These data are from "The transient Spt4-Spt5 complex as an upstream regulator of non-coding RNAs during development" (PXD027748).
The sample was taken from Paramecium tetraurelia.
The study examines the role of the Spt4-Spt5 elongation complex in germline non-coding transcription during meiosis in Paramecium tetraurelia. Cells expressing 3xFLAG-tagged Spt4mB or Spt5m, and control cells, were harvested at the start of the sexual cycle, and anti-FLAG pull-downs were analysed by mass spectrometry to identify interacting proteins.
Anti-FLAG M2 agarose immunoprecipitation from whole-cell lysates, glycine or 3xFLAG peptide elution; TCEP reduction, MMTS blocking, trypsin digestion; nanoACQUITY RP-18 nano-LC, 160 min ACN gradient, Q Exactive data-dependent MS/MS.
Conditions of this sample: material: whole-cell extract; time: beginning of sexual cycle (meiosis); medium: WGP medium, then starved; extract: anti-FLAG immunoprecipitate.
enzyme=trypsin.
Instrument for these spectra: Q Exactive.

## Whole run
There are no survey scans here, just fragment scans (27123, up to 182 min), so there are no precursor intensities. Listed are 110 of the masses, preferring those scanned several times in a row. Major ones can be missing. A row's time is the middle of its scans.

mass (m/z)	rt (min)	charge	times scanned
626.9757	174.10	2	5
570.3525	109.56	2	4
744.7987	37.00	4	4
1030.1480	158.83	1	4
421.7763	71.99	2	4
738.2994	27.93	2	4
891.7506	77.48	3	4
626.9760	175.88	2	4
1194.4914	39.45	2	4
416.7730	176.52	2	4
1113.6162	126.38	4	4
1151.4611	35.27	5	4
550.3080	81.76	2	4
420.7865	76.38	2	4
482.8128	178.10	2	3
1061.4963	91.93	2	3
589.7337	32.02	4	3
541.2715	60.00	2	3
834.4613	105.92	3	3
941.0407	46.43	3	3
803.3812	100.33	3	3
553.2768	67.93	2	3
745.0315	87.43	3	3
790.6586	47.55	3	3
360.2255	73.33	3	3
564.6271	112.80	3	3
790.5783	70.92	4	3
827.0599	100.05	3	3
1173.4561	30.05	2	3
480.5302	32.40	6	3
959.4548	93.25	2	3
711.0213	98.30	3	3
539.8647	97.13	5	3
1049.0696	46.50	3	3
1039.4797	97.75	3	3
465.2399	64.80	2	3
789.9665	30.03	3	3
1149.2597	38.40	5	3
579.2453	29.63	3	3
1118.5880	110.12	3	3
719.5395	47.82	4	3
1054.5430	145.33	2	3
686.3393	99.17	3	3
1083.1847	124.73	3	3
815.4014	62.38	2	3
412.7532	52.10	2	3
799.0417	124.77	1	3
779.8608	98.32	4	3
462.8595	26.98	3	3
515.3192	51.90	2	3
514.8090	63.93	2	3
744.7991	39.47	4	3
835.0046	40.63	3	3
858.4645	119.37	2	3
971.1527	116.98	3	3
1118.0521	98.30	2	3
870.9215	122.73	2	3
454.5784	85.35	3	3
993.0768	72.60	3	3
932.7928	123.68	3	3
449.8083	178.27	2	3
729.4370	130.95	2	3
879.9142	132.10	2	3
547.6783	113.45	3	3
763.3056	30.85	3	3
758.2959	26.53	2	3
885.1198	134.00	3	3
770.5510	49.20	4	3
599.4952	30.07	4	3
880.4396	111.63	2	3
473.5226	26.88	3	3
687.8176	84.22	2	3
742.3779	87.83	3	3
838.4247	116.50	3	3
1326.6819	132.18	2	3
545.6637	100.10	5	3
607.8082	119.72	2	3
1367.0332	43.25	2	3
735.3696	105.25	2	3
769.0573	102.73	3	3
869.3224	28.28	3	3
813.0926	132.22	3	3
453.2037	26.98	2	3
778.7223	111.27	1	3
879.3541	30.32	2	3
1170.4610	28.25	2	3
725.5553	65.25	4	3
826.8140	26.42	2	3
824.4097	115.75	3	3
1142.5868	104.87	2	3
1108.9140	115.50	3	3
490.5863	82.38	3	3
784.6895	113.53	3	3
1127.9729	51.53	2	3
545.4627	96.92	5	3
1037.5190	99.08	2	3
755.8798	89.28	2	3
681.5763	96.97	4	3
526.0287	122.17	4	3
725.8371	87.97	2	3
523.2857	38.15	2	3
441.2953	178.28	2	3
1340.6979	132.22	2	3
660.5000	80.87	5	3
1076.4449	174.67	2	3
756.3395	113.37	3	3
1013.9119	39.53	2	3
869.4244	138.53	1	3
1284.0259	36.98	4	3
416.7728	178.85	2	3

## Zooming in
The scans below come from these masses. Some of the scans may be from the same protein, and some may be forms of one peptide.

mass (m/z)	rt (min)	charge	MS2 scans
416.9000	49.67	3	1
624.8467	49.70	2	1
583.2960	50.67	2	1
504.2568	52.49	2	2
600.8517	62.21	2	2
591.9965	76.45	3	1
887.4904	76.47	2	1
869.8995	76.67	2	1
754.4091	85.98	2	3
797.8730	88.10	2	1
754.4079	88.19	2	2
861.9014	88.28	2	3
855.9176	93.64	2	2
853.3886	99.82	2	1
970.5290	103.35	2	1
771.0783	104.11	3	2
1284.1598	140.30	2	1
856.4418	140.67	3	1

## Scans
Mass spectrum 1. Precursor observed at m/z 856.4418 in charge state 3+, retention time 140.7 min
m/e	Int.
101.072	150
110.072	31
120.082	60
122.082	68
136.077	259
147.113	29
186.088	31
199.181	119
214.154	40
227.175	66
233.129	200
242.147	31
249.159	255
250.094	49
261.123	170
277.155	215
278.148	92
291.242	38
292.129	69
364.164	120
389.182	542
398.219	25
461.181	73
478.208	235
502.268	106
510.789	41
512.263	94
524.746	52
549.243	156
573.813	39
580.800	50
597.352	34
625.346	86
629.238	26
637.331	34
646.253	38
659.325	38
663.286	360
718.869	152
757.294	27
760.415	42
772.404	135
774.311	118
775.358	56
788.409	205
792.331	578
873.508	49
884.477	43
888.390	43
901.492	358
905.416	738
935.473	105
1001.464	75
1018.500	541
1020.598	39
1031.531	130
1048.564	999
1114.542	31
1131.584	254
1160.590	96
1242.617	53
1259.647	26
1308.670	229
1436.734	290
Assigned peaks: {"y1": 147.113, "y3": 364.164, "y4": 478.208, "y5": 549.243, "y6": 663.286, "y7": 792.331, "y8": 905.416, "y9": 1018.500, "y10": 1131.584, "y11": 1259.647, "b2": 277.155, "b6": 788.409, "b7": 901.492, "b8": 1048.564, "b10": 1308.670, "b11": 1436.734, "b11(2+)": 718.869, "y4-17": 461.181, "y6-17": 646.253, "y7-18": 774.311, "y8-17": 888.390, "y9-17": 1001.464, "y10-17": 1114.542, "y11-17": 1242.617, "b7-17": 884.477, "b8-17": 1031.531, "a2": 249.159, "a6": 760.415, "int. NA": 186.088, "int. II-28": 199.181, "int. II": 227.175, "int. PY-28": 233.129, "int. PY": 261.123, "int. YQ": 292.129, "int. PYQ": 389.182, "int. HLF": 398.219, "int. PYQI": 502.268, "int. LFNH": 512.263, "immonium Q": 101.072, "immonium H": 110.072, "immonium F": 120.082, "immonium Y": 136.077}
Possible identities:
#1 LYLFNHLFPYQIILENANNCK: 99%
Source protein: KOW domain-containing protein (GSPATT00023145001, A0E3V5)

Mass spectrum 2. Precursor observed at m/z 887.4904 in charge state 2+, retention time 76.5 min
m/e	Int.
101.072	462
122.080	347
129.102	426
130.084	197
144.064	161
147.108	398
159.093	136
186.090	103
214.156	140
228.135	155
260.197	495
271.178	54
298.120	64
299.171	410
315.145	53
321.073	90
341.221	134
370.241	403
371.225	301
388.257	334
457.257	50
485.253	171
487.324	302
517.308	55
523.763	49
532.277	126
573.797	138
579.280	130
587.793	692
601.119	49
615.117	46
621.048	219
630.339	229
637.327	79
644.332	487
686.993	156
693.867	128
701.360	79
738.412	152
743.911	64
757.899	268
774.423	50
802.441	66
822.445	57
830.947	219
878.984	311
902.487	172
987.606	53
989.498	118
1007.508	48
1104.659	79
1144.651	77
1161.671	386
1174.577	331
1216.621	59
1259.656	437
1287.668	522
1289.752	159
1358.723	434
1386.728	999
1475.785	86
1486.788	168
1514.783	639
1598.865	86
Assigned peaks: {"y2": 260.197, "y3": 388.257, "y4": 487.324, "y9": 1104.659, "y10": 1161.671, "y12(2+)": 738.412, "y13(2+)": 802.441, "y14(2+)": 830.947, "b3": 299.171, "b4": 485.253, "b8": 989.498, "b9(2+)": 523.763, "b10": 1174.577, "b10(2+)": 587.793, "b11": 1287.668, "b11(2+)": 644.332, "b12": 1386.728, "b12(2+)": 693.867, "b13": 1514.783, "b13(2+)": 757.899, "y1-18": 129.102, "y1-17": 130.084, "y3-17": 371.225, "y10-17": 1144.651, "y14-17(2+)": 822.445, "b10-17(2+)": 579.280, "a3": 271.178, "a4": 457.257, "a13": 1486.788, "parent-17(2+)": 878.984, "int. GQ": 186.090, "int. VQ": 228.135, "int. QW": 315.145, "int. QIV": 341.221, "immonium Q": 101.072, "immonium W": 159.093}
Possible identities:
#1 IGQWQGYRGQIVQIK: 99%
Source protein: KOW domain-containing protein (GSPATT00023145001, A0E3V5)

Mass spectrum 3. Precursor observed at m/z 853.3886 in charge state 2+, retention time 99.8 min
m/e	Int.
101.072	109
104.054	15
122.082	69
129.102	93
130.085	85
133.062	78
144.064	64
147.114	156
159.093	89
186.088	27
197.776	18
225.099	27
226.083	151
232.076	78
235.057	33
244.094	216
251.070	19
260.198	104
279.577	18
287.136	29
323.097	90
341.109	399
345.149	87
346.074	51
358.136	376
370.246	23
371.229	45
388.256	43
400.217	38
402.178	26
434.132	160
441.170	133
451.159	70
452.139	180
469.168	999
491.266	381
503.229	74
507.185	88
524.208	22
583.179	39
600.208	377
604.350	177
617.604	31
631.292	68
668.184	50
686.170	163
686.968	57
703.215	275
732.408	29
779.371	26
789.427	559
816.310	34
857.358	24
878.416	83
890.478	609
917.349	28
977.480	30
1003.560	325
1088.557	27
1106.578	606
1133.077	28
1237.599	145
Assigned peaks: {"y1": 147.114, "y2": 260.198, "y3": 388.256, "y4": 491.266, "y5": 604.350, "y6": 732.408, "y7": 789.427, "y8": 890.478, "y9": 1003.560, "y10": 1106.578, "y11": 1237.599, "b2": 226.083, "b3": 341.109, "b4": 469.168, "b5": 600.208, "b6": 703.215, "b7": 816.310, "b8": 917.349, "y1-18": 129.102, "y1-17": 130.085, "y3-18": 370.246, "y3-17": 371.229, "y10-18": 1088.557, "b3-18": 323.097, "b4-18": 451.159, "b4-17": 452.139, "b5-17": 583.179, "int. GQ": 186.088, "int. CQ": 232.076, "int. MC": 235.057, "int. DQ": 244.094, "int. TGQ": 287.136, "int. NDQ": 358.136, "int. LTGQ": 400.217, "int. GQIC": 402.178, "immonium Q": 101.072, "immonium M": 104.054}
Possible identities:
#1 [Gln->pyro-Glu]-QNDQMCLTGQICQLK: 99%
Source protein: KOW domain-containing protein (GSPATT00023145001, A0E3V5)

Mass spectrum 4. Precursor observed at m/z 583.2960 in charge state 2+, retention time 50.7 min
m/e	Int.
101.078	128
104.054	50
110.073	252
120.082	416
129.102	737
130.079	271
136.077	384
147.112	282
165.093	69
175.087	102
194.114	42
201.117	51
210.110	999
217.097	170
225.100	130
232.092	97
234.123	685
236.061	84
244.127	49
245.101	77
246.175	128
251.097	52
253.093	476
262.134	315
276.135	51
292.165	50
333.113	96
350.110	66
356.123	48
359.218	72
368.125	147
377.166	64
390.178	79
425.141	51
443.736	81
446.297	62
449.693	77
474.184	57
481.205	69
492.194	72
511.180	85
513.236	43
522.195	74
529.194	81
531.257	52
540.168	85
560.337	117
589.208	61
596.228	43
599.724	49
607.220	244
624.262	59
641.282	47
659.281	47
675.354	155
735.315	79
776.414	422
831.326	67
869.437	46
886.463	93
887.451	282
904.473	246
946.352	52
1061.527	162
Assigned peaks: {"y1": 147.112, "y4": 446.297, "y5": 560.337, "y7": 776.414, "y8": 904.473, "b3": 390.178, "y1-18": 129.102, "y8-18": 886.463, "y8-17": 887.451, "y8-18(2+)": 443.736, "a2": 234.123, "immonium F": 120.082}
Possible identities:
#1 NFQTDNSLVK: 99%
Source protein: KOW domain-containing protein (GSPATT00023145001, A0E3V5)

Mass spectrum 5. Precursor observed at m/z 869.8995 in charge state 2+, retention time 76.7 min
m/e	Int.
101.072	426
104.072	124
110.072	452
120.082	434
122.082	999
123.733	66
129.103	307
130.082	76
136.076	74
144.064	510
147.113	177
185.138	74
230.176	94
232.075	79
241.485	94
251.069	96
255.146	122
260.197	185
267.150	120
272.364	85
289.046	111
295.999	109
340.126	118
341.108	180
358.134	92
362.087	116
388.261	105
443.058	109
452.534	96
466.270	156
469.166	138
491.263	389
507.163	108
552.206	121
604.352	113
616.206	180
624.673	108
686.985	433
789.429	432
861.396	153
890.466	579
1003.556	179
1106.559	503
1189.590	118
Relative to scan 3, the neutral mass is about 33.02 Da heavier. The peaks in common include that scan's y2, y3, y4, y5, y7, y8, y9 and y10.
Assigned peaks: {"y1": 147.113, "y2": 260.197, "y3": 388.261, "y4": 491.263, "y5": 604.352, "y7": 789.429, "y8": 890.466, "y9": 1003.556, "y10": 1106.559, "b3": 358.134, "y1-18": 129.103, "b3-18": 340.126, "b3-17": 341.108, "b4-17": 469.166, "b5-17": 616.206, "a1": 101.072, "parent-17(2+)": 861.396, "int. CQ": 232.075}
Possible identities:
#1 QNDQM[Oxidation]CLTGQICQLK: 99%
Source protein: KOW domain-containing protein (GSPATT00023145001, A0E3V5)

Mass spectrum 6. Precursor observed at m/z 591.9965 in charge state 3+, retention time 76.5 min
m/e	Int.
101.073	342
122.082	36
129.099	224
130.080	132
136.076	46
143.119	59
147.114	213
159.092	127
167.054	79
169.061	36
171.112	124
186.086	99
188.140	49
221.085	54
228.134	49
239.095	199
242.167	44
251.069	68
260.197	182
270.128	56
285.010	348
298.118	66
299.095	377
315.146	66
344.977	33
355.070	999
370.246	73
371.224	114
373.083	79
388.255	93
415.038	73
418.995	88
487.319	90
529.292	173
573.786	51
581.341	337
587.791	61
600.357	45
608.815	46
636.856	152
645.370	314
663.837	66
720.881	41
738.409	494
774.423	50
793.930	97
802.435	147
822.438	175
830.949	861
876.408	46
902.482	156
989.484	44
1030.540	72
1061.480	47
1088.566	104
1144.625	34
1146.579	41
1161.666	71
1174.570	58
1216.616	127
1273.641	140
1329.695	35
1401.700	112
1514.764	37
The same neutral mass as scan 2, at another charge and at about the same time. The peaks in common include that scan's b13, y2, y3, y4, y10, y12(2+), y13(2+) and y14(2+).
Assigned peaks: {"y1": 147.114, "y2": 260.197, "y3": 388.255, "y4": 487.319, "y10": 1161.666, "y10(2+)": 581.341, "y11(2+)": 645.370, "y12(2+)": 738.409, "y13(2+)": 802.435, "y14(2+)": 830.949, "b2": 171.112, "b8": 989.484, "b10": 1174.570, "b10(2+)": 587.791, "b13": 1514.764, "y3-18": 370.246, "y3-17": 371.224, "y10-17": 1144.625, "y11-17(2+)": 636.856, "y13-17(2+)": 793.930, "y14-17(2+)": 822.438, "a2": 143.119, "a10": 1146.579, "int. GQ": 186.086, "int. VQ": 228.134, "int. QW": 315.146, "immonium Y": 136.076, "immonium W": 159.092}
Possible identities:
#1 IGQWQGYRGQIVQIK: 99%
Source protein: KOW domain-containing protein (GSPATT00023145001, A0E3V5)

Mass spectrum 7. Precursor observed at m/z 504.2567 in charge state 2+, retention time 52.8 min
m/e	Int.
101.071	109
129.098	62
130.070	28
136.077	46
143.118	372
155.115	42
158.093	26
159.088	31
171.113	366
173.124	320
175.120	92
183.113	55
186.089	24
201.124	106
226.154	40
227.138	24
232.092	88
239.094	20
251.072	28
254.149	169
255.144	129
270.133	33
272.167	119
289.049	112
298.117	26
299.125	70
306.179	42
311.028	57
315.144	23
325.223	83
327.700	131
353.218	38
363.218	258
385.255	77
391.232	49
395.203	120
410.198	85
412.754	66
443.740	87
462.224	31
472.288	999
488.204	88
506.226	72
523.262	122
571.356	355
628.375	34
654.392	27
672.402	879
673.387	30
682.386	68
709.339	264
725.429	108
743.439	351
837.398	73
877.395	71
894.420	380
Assigned peaks: {"y1": 175.120, "y3": 395.203, "y4": 523.262, "y5": 709.339, "y6": 837.398, "y7": 894.420, "b2": 171.113, "y1-17": 158.093, "y7-17": 877.395, "a2": 143.118, "immonium Q": 101.071, "immonium Y": 136.077}
Possible identities:
#1 IGQWQGYR: 99%
Source protein: KOW domain-containing protein (GSPATT00023145001, A0E3V5)

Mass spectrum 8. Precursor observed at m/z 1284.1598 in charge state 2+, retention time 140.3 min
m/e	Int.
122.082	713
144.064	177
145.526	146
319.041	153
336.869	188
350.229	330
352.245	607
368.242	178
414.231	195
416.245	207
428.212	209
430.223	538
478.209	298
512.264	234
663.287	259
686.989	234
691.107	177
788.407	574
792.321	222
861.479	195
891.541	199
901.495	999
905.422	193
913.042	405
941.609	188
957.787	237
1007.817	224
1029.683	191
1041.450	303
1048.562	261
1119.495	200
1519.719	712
Same neutral mass as scan 1, at another charge and at about the same time. The peaks in common include scan 1's b6, b7, b8, y4, y6, y7 and y8.
Assigned peaks: {"y4": 478.209, "y6": 663.287, "y7": 792.321, "y8": 905.422, "b6": 788.407, "b7": 901.495, "b8": 1048.562, "int. LENA": 428.212, "int. LFNH": 512.264}
Possible identities:
#1 LYLFNHLFPYQIILENANNCK: 90%
Source protein: KOW domain-containing protein (GSPATT00023145001, A0E3V5)

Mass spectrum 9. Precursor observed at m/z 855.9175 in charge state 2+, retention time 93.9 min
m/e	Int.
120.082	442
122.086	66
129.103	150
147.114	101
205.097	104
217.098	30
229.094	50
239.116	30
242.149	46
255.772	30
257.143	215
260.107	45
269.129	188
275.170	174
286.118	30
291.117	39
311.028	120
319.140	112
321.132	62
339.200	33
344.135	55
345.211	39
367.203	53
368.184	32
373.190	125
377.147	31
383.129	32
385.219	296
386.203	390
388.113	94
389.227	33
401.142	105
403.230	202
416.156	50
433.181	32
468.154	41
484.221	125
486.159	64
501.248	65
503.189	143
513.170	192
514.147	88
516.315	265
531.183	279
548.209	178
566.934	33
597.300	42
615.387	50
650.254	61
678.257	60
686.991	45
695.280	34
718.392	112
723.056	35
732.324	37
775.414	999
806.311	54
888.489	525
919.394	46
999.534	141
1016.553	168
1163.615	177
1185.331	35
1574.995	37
Assigned peaks: {"y1": 147.114, "y2": 275.170, "y3": 403.230, "y4": 516.315, "y5": 615.387, "y6": 718.392, "y7": 775.414, "y8": 888.489, "y9": 1016.553, "y10": 1163.615, "b2": 205.097, "b3": 319.140, "b4": 433.181, "b5": 548.209, "b6": 695.280, "y1-18": 129.103, "y3-18": 385.219, "y3-17": 386.203, "y9-17": 999.534, "b4-17": 416.156, "b5-17": 531.183, "b6-17": 678.257, "b7-17": 806.311, "b8-17": 919.394, "int. NN": 229.094, "int. QI": 242.149, "int. GCV": 260.107, "int. IGCV": 373.190, "int. NDF": 377.147, "int. GNND": 401.142, "immonium F": 120.082}
Possible identities:
#1 FGNNDFQIGCVIQQK: 99%
Source protein: KOW domain-containing protein (GSPATT00023145001, A0E3V5)

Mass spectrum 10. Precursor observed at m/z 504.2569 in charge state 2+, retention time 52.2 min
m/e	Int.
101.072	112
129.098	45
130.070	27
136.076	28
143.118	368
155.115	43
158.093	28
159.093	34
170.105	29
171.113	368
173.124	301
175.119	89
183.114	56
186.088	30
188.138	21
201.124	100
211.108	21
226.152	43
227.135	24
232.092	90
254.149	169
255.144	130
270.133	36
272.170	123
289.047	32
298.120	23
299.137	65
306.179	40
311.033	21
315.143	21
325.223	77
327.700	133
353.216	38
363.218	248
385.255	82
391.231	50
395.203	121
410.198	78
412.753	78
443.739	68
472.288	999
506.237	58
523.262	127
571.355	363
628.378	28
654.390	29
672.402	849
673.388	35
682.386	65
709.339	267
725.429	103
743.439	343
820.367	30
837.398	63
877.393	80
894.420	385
Same precursor as scan 7. The peaks in common include that scan's b2, y1, y3, y4, y5, y6 and y7.
Assigned peaks: {"y1": 175.119, "y3": 395.203, "y4": 523.262, "y5": 709.339, "y6": 837.398, "y7": 894.420, "b2": 171.113, "y1-17": 158.093, "y4-17": 506.237, "y6-17": 820.367, "y7-17": 877.393, "a2": 143.118, "immonium Q": 101.072, "immonium Y": 136.076, "immonium W": 159.093}
Possible identities:
#1 IGQWQGYR: 99%
Source protein: KOW domain-containing protein (GSPATT00023145001, A0E3V5)

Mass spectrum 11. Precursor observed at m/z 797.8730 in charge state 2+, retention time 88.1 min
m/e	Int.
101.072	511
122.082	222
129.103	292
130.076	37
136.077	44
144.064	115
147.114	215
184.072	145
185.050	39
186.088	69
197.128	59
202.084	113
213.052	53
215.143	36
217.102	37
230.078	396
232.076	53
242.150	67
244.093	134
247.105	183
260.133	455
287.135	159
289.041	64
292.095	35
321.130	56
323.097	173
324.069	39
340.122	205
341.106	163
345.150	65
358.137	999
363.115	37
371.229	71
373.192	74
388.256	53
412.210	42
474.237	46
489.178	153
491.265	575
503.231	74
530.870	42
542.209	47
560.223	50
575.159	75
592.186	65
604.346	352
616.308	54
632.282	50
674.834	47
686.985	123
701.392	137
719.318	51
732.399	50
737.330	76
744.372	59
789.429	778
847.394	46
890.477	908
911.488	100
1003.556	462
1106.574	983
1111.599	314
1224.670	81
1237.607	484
Against scan 3, this peptide measures about 111.03 Da lighter. Recurring here: that scan's y4, y5, y6, y7, y8, y9, y10 and y11. Shifted by that mass: that scan's b3 to 230.078 (b2 here), b4 to 358.137 (b3 here), b5 to 489.178 (b4 here), b6 to 592.186 (b5 here).
Assigned peaks: {"y1": 147.114, "y3": 388.256, "y4": 491.265, "y5": 604.346, "y6": 732.399, "y7": 789.429, "y8": 890.477, "y9": 1003.556, "y10": 1106.574, "y11": 1237.607, "b2": 230.078, "b3": 358.137, "b4": 489.178, "b5": 592.186, "y1-18": 129.103, "y3-17": 371.229, "y4-17": 474.237, "y12-17(2+)": 674.834, "b2-17": 213.052, "b3-18": 340.122, "b3-17": 341.106, "b5-17": 575.159, "a2": 202.084, "int. GQ": 186.088, "int. CL": 217.102, "int. CQ": 232.076, "int. QI": 242.150, "int. DQ": 244.093, "int. TGQ": 287.135, "int. QMC": 363.115, "immonium Q": 101.072}
Possible identities:
#1 NDQMCLTGQICQLK: 99%
Source protein: KOW domain-containing protein (GSPATT00023145001, A0E3V5)

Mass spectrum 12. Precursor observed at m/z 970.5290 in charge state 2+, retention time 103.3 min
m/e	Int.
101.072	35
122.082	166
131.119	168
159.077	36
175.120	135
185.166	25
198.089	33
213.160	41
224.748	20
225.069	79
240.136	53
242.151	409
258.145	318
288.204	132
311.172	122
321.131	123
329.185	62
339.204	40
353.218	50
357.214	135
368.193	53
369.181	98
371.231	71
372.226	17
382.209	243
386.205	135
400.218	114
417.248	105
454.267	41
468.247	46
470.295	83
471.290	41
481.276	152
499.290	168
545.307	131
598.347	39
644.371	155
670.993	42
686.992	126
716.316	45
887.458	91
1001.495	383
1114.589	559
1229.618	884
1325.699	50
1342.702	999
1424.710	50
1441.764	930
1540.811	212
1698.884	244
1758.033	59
Assigned peaks: {"y1": 175.120, "y2": 288.204, "y3": 417.248, "y4": 545.307, "y5": 644.371, "y7": 887.458, "y8": 1001.495, "y9": 1114.589, "y10": 1229.618, "y11": 1342.702, "y12": 1441.764, "y15": 1698.884, "b2": 242.151, "b3": 329.185, "b4": 400.218, "b5": 499.290, "b3-18": 311.172, "b4-18": 382.209, "b5-18": 481.276, "a4": 372.226, "a5": 471.290, "int. SA": 159.077, "int. VL-28": 185.166, "int. VL": 213.160, "int. SAV-18": 240.136, "int. SAV": 258.145, "int. SAVV": 357.214, "int. QSAV": 386.205, "immonium Q": 101.072}
Possible identities:
#1 LQSAVVLDINNEVQEIR: 99%
Source protein: KOW domain-containing protein (GSPATT00023145001, A0E3V5)

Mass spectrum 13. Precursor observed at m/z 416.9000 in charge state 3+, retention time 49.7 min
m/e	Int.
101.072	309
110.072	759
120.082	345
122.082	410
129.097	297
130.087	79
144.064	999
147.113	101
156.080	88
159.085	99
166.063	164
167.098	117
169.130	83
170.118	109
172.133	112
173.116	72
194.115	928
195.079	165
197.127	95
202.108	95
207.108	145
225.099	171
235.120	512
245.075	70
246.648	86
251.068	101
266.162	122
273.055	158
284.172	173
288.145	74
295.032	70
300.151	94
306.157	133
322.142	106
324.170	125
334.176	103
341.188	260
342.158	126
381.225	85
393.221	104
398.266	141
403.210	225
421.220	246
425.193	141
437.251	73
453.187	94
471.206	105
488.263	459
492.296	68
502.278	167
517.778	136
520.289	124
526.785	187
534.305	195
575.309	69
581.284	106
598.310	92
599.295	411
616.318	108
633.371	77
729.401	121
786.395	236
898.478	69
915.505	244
Assigned peaks: {"y1": 147.113, "y2": 284.172, "y3": 341.188, "y4": 488.263, "y5": 616.318, "y6": 729.401, "y8": 915.505, "y9(2+)": 526.785, "y10(2+)": 575.309, "b2": 197.127, "b4": 421.220, "b5": 520.289, "b6": 633.371, "b7(2+)": 381.225, "y1-17": 130.087, "y2-18": 266.162, "y3-17": 324.170, "y5-17": 599.295, "y5-17(2+)": 300.151, "y8-17": 898.478, "y9-18(2+)": 517.778, "b4-18": 403.210, "b4-18(2+)": 202.108, "b5-18": 502.278, "a5": 492.296, "int. FGH": 342.158, "int. HSVL": 437.251, "int. PHSVL": 534.305, "immonium Q": 101.072, "immonium H": 110.072, "immonium F": 120.082}
Possible identities:
#1 VPHSVLQFGHK: 99%
Source protein: KOW domain-containing protein (GSPATT00023145001, A0E3V5)

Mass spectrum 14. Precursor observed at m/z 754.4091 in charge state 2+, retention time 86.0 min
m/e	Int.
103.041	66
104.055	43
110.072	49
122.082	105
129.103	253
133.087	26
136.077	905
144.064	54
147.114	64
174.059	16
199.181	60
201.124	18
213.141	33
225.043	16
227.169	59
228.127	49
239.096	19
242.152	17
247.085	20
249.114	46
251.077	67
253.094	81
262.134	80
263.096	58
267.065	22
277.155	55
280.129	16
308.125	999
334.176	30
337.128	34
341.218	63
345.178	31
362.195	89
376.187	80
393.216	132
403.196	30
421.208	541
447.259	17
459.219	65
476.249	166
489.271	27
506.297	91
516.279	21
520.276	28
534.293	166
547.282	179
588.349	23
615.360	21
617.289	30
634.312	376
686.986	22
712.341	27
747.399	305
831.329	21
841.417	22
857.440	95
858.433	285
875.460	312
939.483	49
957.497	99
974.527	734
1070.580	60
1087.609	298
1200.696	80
Assigned peaks: {"y1": 147.114, "y4": 476.249, "y5": 547.282, "y6": 634.312, "y7": 747.399, "y8": 875.460, "y9": 974.527, "y10": 1087.609, "y11": 1200.696, "b3": 308.125, "b4": 421.208, "b5": 534.293, "y1-18": 129.103, "y3-17": 345.178, "y4-17": 459.219, "y6-17": 617.289, "y8-18": 857.440, "y8-17": 858.433, "y9-17": 957.497, "y10-17": 1070.580, "b4-18": 403.196, "b5-18": 516.279, "a3": 280.129, "a4": 393.216, "a5": 506.297, "int. LS": 201.124, "int. QL": 242.152, "int. YL": 277.155, "int. GYL": 334.176, "int. IVQ": 341.218, "int. GYLI": 447.259, "immonium Y": 136.077}
Possible identities:
#1 SGYLIVQLSANNTK: 99%
Source protein: KOW domain-containing protein (GSPATT00023145001, A0E3V5)

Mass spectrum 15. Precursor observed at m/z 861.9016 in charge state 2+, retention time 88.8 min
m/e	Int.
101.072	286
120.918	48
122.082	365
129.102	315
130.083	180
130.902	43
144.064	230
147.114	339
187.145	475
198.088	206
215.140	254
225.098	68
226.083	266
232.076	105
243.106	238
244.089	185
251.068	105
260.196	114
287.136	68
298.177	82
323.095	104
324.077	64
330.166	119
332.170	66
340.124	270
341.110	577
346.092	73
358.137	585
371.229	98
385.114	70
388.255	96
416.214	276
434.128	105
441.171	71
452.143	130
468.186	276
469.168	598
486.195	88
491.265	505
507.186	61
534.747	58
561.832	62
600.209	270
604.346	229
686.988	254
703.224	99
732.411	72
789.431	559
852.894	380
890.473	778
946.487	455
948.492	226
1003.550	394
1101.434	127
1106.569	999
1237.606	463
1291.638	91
Relative to scan 5, the neutral mass is about 16.00 Da lighter. Shared peaks include that scan's y2, y3, y4, y5, y7, y8, y9 and y10.
Assigned peaks: {"y1": 147.114, "y2": 260.196, "y3": 388.255, "y4": 491.265, "y5": 604.346, "y6": 732.411, "y7": 789.431, "y8": 890.473, "y9": 1003.550, "y10": 1106.569, "y11": 1237.606, "b2": 243.106, "b3": 358.137, "b4": 486.195, "y1-18": 129.102, "y3-17": 371.229, "b2-18": 225.098, "b2-17": 226.083, "b3-18": 340.124, "b3-17": 341.110, "b4-18": 468.186, "b4-17": 469.168, "b5-17": 600.209, "b6-17": 703.224, "b10-18": 1101.434, "a1": 101.072, "parent-18(2+)": 852.894, "int. LT-28": 187.145, "int. LT": 215.140, "int. CQ": 232.076, "int. TGQ": 287.136}
Possible identities:
#1 QNDQMCLTGQICQLK: 99%
Source protein: KOW domain-containing protein (GSPATT00023145001, A0E3V5)

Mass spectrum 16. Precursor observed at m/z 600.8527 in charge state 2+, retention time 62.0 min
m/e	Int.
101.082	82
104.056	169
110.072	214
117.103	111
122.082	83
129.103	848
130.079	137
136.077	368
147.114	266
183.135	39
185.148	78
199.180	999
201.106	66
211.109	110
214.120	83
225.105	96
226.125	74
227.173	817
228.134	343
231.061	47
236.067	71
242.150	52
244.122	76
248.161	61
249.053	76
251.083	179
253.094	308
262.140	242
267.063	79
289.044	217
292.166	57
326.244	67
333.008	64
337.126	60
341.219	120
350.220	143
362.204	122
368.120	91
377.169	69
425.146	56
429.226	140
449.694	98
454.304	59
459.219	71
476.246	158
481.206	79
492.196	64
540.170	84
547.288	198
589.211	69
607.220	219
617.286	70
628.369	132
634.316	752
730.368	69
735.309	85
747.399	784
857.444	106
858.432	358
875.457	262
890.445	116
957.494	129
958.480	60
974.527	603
Relative to scan 14, the neutral mass is about 307.11 Da lighter. Recurring here: that scan's y1, y4, y5, y6, y7, y8 and y9. Shifted by that mass: that scan's b5 to 227.173 (b2 here).
Assigned peaks: {"y1": 147.114, "y2": 248.161, "y3": 362.204, "y4": 476.246, "y5": 547.288, "y6": 634.316, "y7": 747.399, "y8": 875.457, "y9": 974.527, "b2": 227.173, "b3": 326.244, "b4": 454.304, "y1-18": 129.103, "y4-17": 459.219, "y6-17": 617.286, "y7-17": 730.368, "y8-18": 857.444, "y8-17": 858.432, "y8-18(2+)": 429.226, "y9-17": 957.494, "a2": 199.180, "int. VQ": 228.134, "int. QL": 242.150, "int. IVQ": 341.219}
Possible identities:
#1 LIVQLSANNTK: 99%
Source protein: KOW domain-containing protein (GSPATT00023145001, A0E3V5)

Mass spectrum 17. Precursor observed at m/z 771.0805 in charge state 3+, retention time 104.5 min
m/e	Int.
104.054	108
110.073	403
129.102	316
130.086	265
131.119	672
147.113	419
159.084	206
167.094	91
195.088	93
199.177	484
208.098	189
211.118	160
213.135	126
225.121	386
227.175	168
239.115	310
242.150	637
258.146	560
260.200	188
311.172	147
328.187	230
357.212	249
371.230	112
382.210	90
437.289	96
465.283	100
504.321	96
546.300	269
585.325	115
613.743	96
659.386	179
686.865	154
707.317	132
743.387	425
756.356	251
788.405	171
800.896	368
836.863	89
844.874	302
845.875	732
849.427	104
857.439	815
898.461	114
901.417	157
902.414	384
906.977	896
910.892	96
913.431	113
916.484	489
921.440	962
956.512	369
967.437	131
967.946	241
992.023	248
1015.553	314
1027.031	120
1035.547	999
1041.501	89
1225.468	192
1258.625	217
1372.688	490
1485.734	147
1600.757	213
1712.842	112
Against scan 12, the neutral mass is about 371.18 Da heavier. The peaks in common include scan 12's b2. Shifted by that mass: scan 12's y1 to 546.300 (y4 here), y2 to 659.386 (y5 here), y4 to 916.484 (y7 here), y5 to 1015.553 (y8 here), y7 to 1258.625 (y10 here).
Assigned peaks: {"y1": 147.113, "y4": 546.300, "y5": 659.386, "y7": 916.484, "y8": 1015.553, "y10": 1258.625, "y11": 1372.688, "y12(2+)": 743.387, "y13(2+)": 800.896, "y14(2+)": 857.439, "y15(2+)": 906.977, "y16(2+)": 956.512, "y17(2+)": 992.023, "y18(2+)": 1035.547, "b2": 242.150, "y1-18": 129.102, "y1-17": 130.086, "y2-18": 258.146, "y18-17(2+)": 1027.031, "b2-17": 225.121, "b3-18": 311.172, "b4-18": 382.210, "int. VLD": 328.187, "int. SAVV": 357.212}
Possible identities:
#1 LQSAVVLDINNEVQEIRNEK: 99%
Source protein: KOW domain-containing protein (GSPATT00023145001, A0E3V5)

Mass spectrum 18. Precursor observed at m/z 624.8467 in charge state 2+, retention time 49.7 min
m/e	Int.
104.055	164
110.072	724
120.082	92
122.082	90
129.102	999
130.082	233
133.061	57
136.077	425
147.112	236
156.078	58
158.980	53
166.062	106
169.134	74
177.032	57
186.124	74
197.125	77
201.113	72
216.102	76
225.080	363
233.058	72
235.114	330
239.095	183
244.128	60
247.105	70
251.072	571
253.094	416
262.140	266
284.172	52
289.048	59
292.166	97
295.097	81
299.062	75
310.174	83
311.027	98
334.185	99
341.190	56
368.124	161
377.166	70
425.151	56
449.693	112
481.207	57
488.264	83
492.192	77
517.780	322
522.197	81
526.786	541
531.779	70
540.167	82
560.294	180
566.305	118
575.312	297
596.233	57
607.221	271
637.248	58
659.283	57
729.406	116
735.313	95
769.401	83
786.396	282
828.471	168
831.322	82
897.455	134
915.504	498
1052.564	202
The same neutral mass as scan 13, at another charge and at about the same time. Recurring here: that scan's y1, y2, y3, y4, y6, y8, y9(2+) and y10(2+).
Assigned peaks: {"y1": 147.112, "y2": 284.172, "y3": 341.190, "y4": 488.264, "y6": 729.406, "y7": 828.471, "y8": 915.504, "y9": 1052.564, "y9(2+)": 526.786, "y10(2+)": 575.312, "b2": 197.125, "b3": 334.185, "y1-18": 129.102, "y9-18(2+)": 517.780, "y10-18(2+)": 566.305, "a2": 169.134, "immonium H": 110.072, "immonium F": 120.082}
Possible identities:
#1 VPHSVLQFGHK: 99%
Source protein: KOW domain-containing protein (GSPATT00023145001, A0E3V5)

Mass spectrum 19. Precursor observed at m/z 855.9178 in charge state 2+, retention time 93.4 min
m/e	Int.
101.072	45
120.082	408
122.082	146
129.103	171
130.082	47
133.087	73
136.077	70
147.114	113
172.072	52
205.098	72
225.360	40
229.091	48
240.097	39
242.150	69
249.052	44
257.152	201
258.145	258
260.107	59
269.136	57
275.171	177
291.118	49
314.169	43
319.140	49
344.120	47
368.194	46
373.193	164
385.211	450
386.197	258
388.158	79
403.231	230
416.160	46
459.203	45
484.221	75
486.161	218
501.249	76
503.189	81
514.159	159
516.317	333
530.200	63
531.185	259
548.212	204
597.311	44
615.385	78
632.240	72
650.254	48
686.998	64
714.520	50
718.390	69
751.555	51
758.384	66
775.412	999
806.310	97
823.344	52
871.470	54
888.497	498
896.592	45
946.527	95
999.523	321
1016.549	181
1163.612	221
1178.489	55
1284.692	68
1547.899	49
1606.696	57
The same precursor as scan 9. The peaks in common include that scan's y3, y4, y5, y6, y7, y8, y9 and y10.
Assigned peaks: {"y1": 147.114, "y2": 275.171, "y3": 403.231, "y4": 516.317, "y5": 615.385, "y6": 718.390, "y7": 775.412, "y8": 888.497, "y9": 1016.549, "y10": 1163.612, "b2": 205.098, "b3": 319.140, "b5": 548.212, "b7": 823.344, "y1-18": 129.103, "y2-17": 258.145, "y3-17": 386.197, "y7-17": 758.384, "y8-17": 871.470, "y9-17": 999.523, "b4-17": 416.160, "b5-18": 530.200, "b5-17": 531.185, "b7-17": 806.310, "b11-17": 1178.489, "int. GN": 172.072, "int. NN": 229.091, "int. QI": 242.150, "int. GCV": 260.107, "int. NND": 344.120, "int. IGCV": 373.193, "immonium Q": 101.072, "immonium F": 120.082}
Possible identities:
#1 FGNNDFQIGCVIQQK: 99%
Source protein: KOW domain-containing protein (GSPATT00023145001, A0E3V5)

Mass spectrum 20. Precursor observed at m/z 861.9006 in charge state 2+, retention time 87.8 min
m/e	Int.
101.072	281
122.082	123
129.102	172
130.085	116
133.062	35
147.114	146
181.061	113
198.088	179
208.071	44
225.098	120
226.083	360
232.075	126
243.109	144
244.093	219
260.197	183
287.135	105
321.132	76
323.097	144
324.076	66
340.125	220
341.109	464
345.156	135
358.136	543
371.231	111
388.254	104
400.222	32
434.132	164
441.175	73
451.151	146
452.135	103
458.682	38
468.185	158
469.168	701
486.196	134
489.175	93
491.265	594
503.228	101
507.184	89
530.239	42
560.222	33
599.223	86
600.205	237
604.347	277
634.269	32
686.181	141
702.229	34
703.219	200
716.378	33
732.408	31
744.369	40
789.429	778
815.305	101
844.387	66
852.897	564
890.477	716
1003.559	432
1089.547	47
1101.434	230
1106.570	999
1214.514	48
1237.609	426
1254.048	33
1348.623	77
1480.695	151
The same precursor as scan 15. Recurring here: scan 15's y4, y5, y6, y7, y8, y9, y10 and y11.
Assigned peaks: {"y1": 147.114, "y2": 260.197, "y3": 388.254, "y4": 491.265, "y5": 604.347, "y6": 732.408, "y7": 789.429, "y8": 890.477, "y9": 1003.559, "y10": 1106.570, "y11": 1237.609, "y13": 1480.695, "b2": 243.109, "b3": 358.136, "b4": 486.196, "y1-18": 129.102, "y1-17": 130.085, "y3-17": 371.231, "y10-17": 1089.547, "b2-18": 225.098, "b2-17": 226.083, "b3-18": 340.125, "b3-17": 341.109, "b4-18": 468.185, "b4-17": 469.168, "b5-18": 599.223, "b5-17": 600.205, "b6-18": 702.229, "b6-17": 703.219, "a1": 101.072, "parent-18(2+)": 852.897, "int. CQ": 232.075, "int. DQ": 244.093, "int. TGQ": 287.135, "int. QIC": 345.156, "int. LTGQ": 400.222, "int. NDQM": 489.175}
Possible identities:
#1 QNDQMCLTGQICQLK: 99%
Source protein: KOW domain-containing protein (GSPATT00023145001, A0E3V5)

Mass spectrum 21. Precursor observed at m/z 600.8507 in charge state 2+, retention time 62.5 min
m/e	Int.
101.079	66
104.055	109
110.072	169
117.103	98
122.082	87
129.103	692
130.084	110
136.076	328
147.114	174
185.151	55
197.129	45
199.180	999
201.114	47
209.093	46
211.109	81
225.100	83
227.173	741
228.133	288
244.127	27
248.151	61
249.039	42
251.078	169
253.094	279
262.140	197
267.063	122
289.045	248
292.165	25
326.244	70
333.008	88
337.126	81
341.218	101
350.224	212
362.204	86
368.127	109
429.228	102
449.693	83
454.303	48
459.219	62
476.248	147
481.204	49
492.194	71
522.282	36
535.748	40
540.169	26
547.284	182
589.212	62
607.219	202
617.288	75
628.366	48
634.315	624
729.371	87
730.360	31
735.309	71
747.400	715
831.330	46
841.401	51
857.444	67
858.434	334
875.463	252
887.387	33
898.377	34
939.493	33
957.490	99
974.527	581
The same precursor as scan 16. Recurring here: scan 16's y1, y3, y4, y5, y6, y7, y8 and y9.
Assigned peaks: {"y1": 147.114, "y3": 362.204, "y4": 476.248, "y5": 547.284, "y6": 634.315, "y7": 747.400, "y8": 875.463, "y9": 974.527, "b2": 227.173, "b3": 326.244, "b4": 454.303, "y1-18": 129.103, "y1-17": 130.084, "y4-17": 459.219, "y6-17": 617.288, "y8-18": 857.444, "y8-17": 858.434, "y8-18(2+)": 429.228, "a2": 199.180, "int. VQ": 228.133, "int. IVQ": 341.218}
Possible identities:
#1 LIVQLSANNTK: 99%
Source protein: KOW domain-containing protein (GSPATT00023145001, A0E3V5)

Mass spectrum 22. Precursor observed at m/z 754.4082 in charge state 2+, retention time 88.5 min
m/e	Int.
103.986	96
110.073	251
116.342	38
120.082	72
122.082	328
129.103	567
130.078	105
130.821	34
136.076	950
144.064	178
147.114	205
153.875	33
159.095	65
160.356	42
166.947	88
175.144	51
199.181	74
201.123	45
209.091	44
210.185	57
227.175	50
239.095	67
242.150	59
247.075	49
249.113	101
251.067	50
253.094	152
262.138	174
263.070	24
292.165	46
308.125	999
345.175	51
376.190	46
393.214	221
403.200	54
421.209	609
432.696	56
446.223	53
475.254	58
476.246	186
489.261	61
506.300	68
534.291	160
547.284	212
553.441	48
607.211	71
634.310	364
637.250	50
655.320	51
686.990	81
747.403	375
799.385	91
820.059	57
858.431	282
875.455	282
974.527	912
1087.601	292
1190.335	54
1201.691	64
Same precursor as scan 14, but 2 min later. Shared peaks include that scan's y1, y4, y5, y6, y7, y8, y9 and y10.
Assigned peaks: {"y1": 147.114, "y4": 476.246, "y5": 547.284, "y6": 634.310, "y7": 747.403, "y8": 875.455, "y9": 974.527, "y10": 1087.601, "b3": 308.125, "b4": 421.209, "b5": 534.291, "y1-18": 129.103, "y3-17": 345.175, "y8-17": 858.431, "b4-18": 403.200, "a4": 393.214, "a5": 506.300, "int. LI-28": 199.181, "int. LS": 201.123, "int. LI": 227.175, "int. QL": 242.150, "immonium Y": 136.076}
Possible identities:
#1 SGYLIVQLSANNTK: 99%
Source protein: KOW domain-containing protein (GSPATT00023145001, A0E3V5)

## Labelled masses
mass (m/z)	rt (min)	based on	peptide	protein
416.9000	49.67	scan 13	VPHSVLQFGHK	KOW domain-containing protein (A0E3V5)
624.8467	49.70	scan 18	VPHSVLQFGHK	KOW domain-containing protein (A0E3V5)
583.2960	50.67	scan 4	NFQTDNSLVK	KOW domain-containing protein (A0E3V5)
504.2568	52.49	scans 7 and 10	IGQWQGYR	KOW domain-containing protein (A0E3V5)
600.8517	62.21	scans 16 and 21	LIVQLSANNTK	KOW domain-containing protein (A0E3V5)
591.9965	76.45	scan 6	IGQWQGYRGQIVQIK	KOW domain-containing protein (A0E3V5)
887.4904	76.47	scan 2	IGQWQGYRGQIVQIK	KOW domain-containing protein (A0E3V5)
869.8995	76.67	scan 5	QNDQM[Oxidation]CLTGQICQLK	KOW domain-containing protein (A0E3V5)
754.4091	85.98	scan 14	SGYLIVQLSANNTK	KOW domain-containing protein (A0E3V5)
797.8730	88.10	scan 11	NDQMCLTGQICQLK	KOW domain-containing protein (A0E3V5)
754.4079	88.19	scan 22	SGYLIVQLSANNTK	KOW domain-containing protein (A0E3V5)
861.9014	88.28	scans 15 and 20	QNDQMCLTGQICQLK	KOW domain-containing protein (A0E3V5)
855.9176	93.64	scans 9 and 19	FGNNDFQIGCVIQQK	KOW domain-containing protein (A0E3V5)
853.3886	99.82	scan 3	[Gln->pyro-Glu]-QNDQMCLTGQICQLK	KOW domain-containing protein (A0E3V5)
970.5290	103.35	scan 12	LQSAVVLDINNEVQEIR	KOW domain-containing protein (A0E3V5)
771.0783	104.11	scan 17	LQSAVVLDINNEVQEIRNEK	KOW domain-containing protein (A0E3V5)
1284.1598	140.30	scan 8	LYLFNHLFPYQIILENANNCK	KOW domain-containing protein (A0E3V5)
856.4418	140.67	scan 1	LYLFNHLFPYQIILENANNCK	KOW domain-containing protein (A0E3V5)

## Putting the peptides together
- Scans 1, 2, 3, 4, 5, 6, 7, 8, 9, 10, 11, 12, 13, 14, 15, 16, 17, 18, 19, 20, 21 and 22: 12 peptides of KOW domain-containing protein (GSPATT00023145001, A0E3V5). These scans cover residues 418-473, 519-539 and 550-593 of its 604 residues.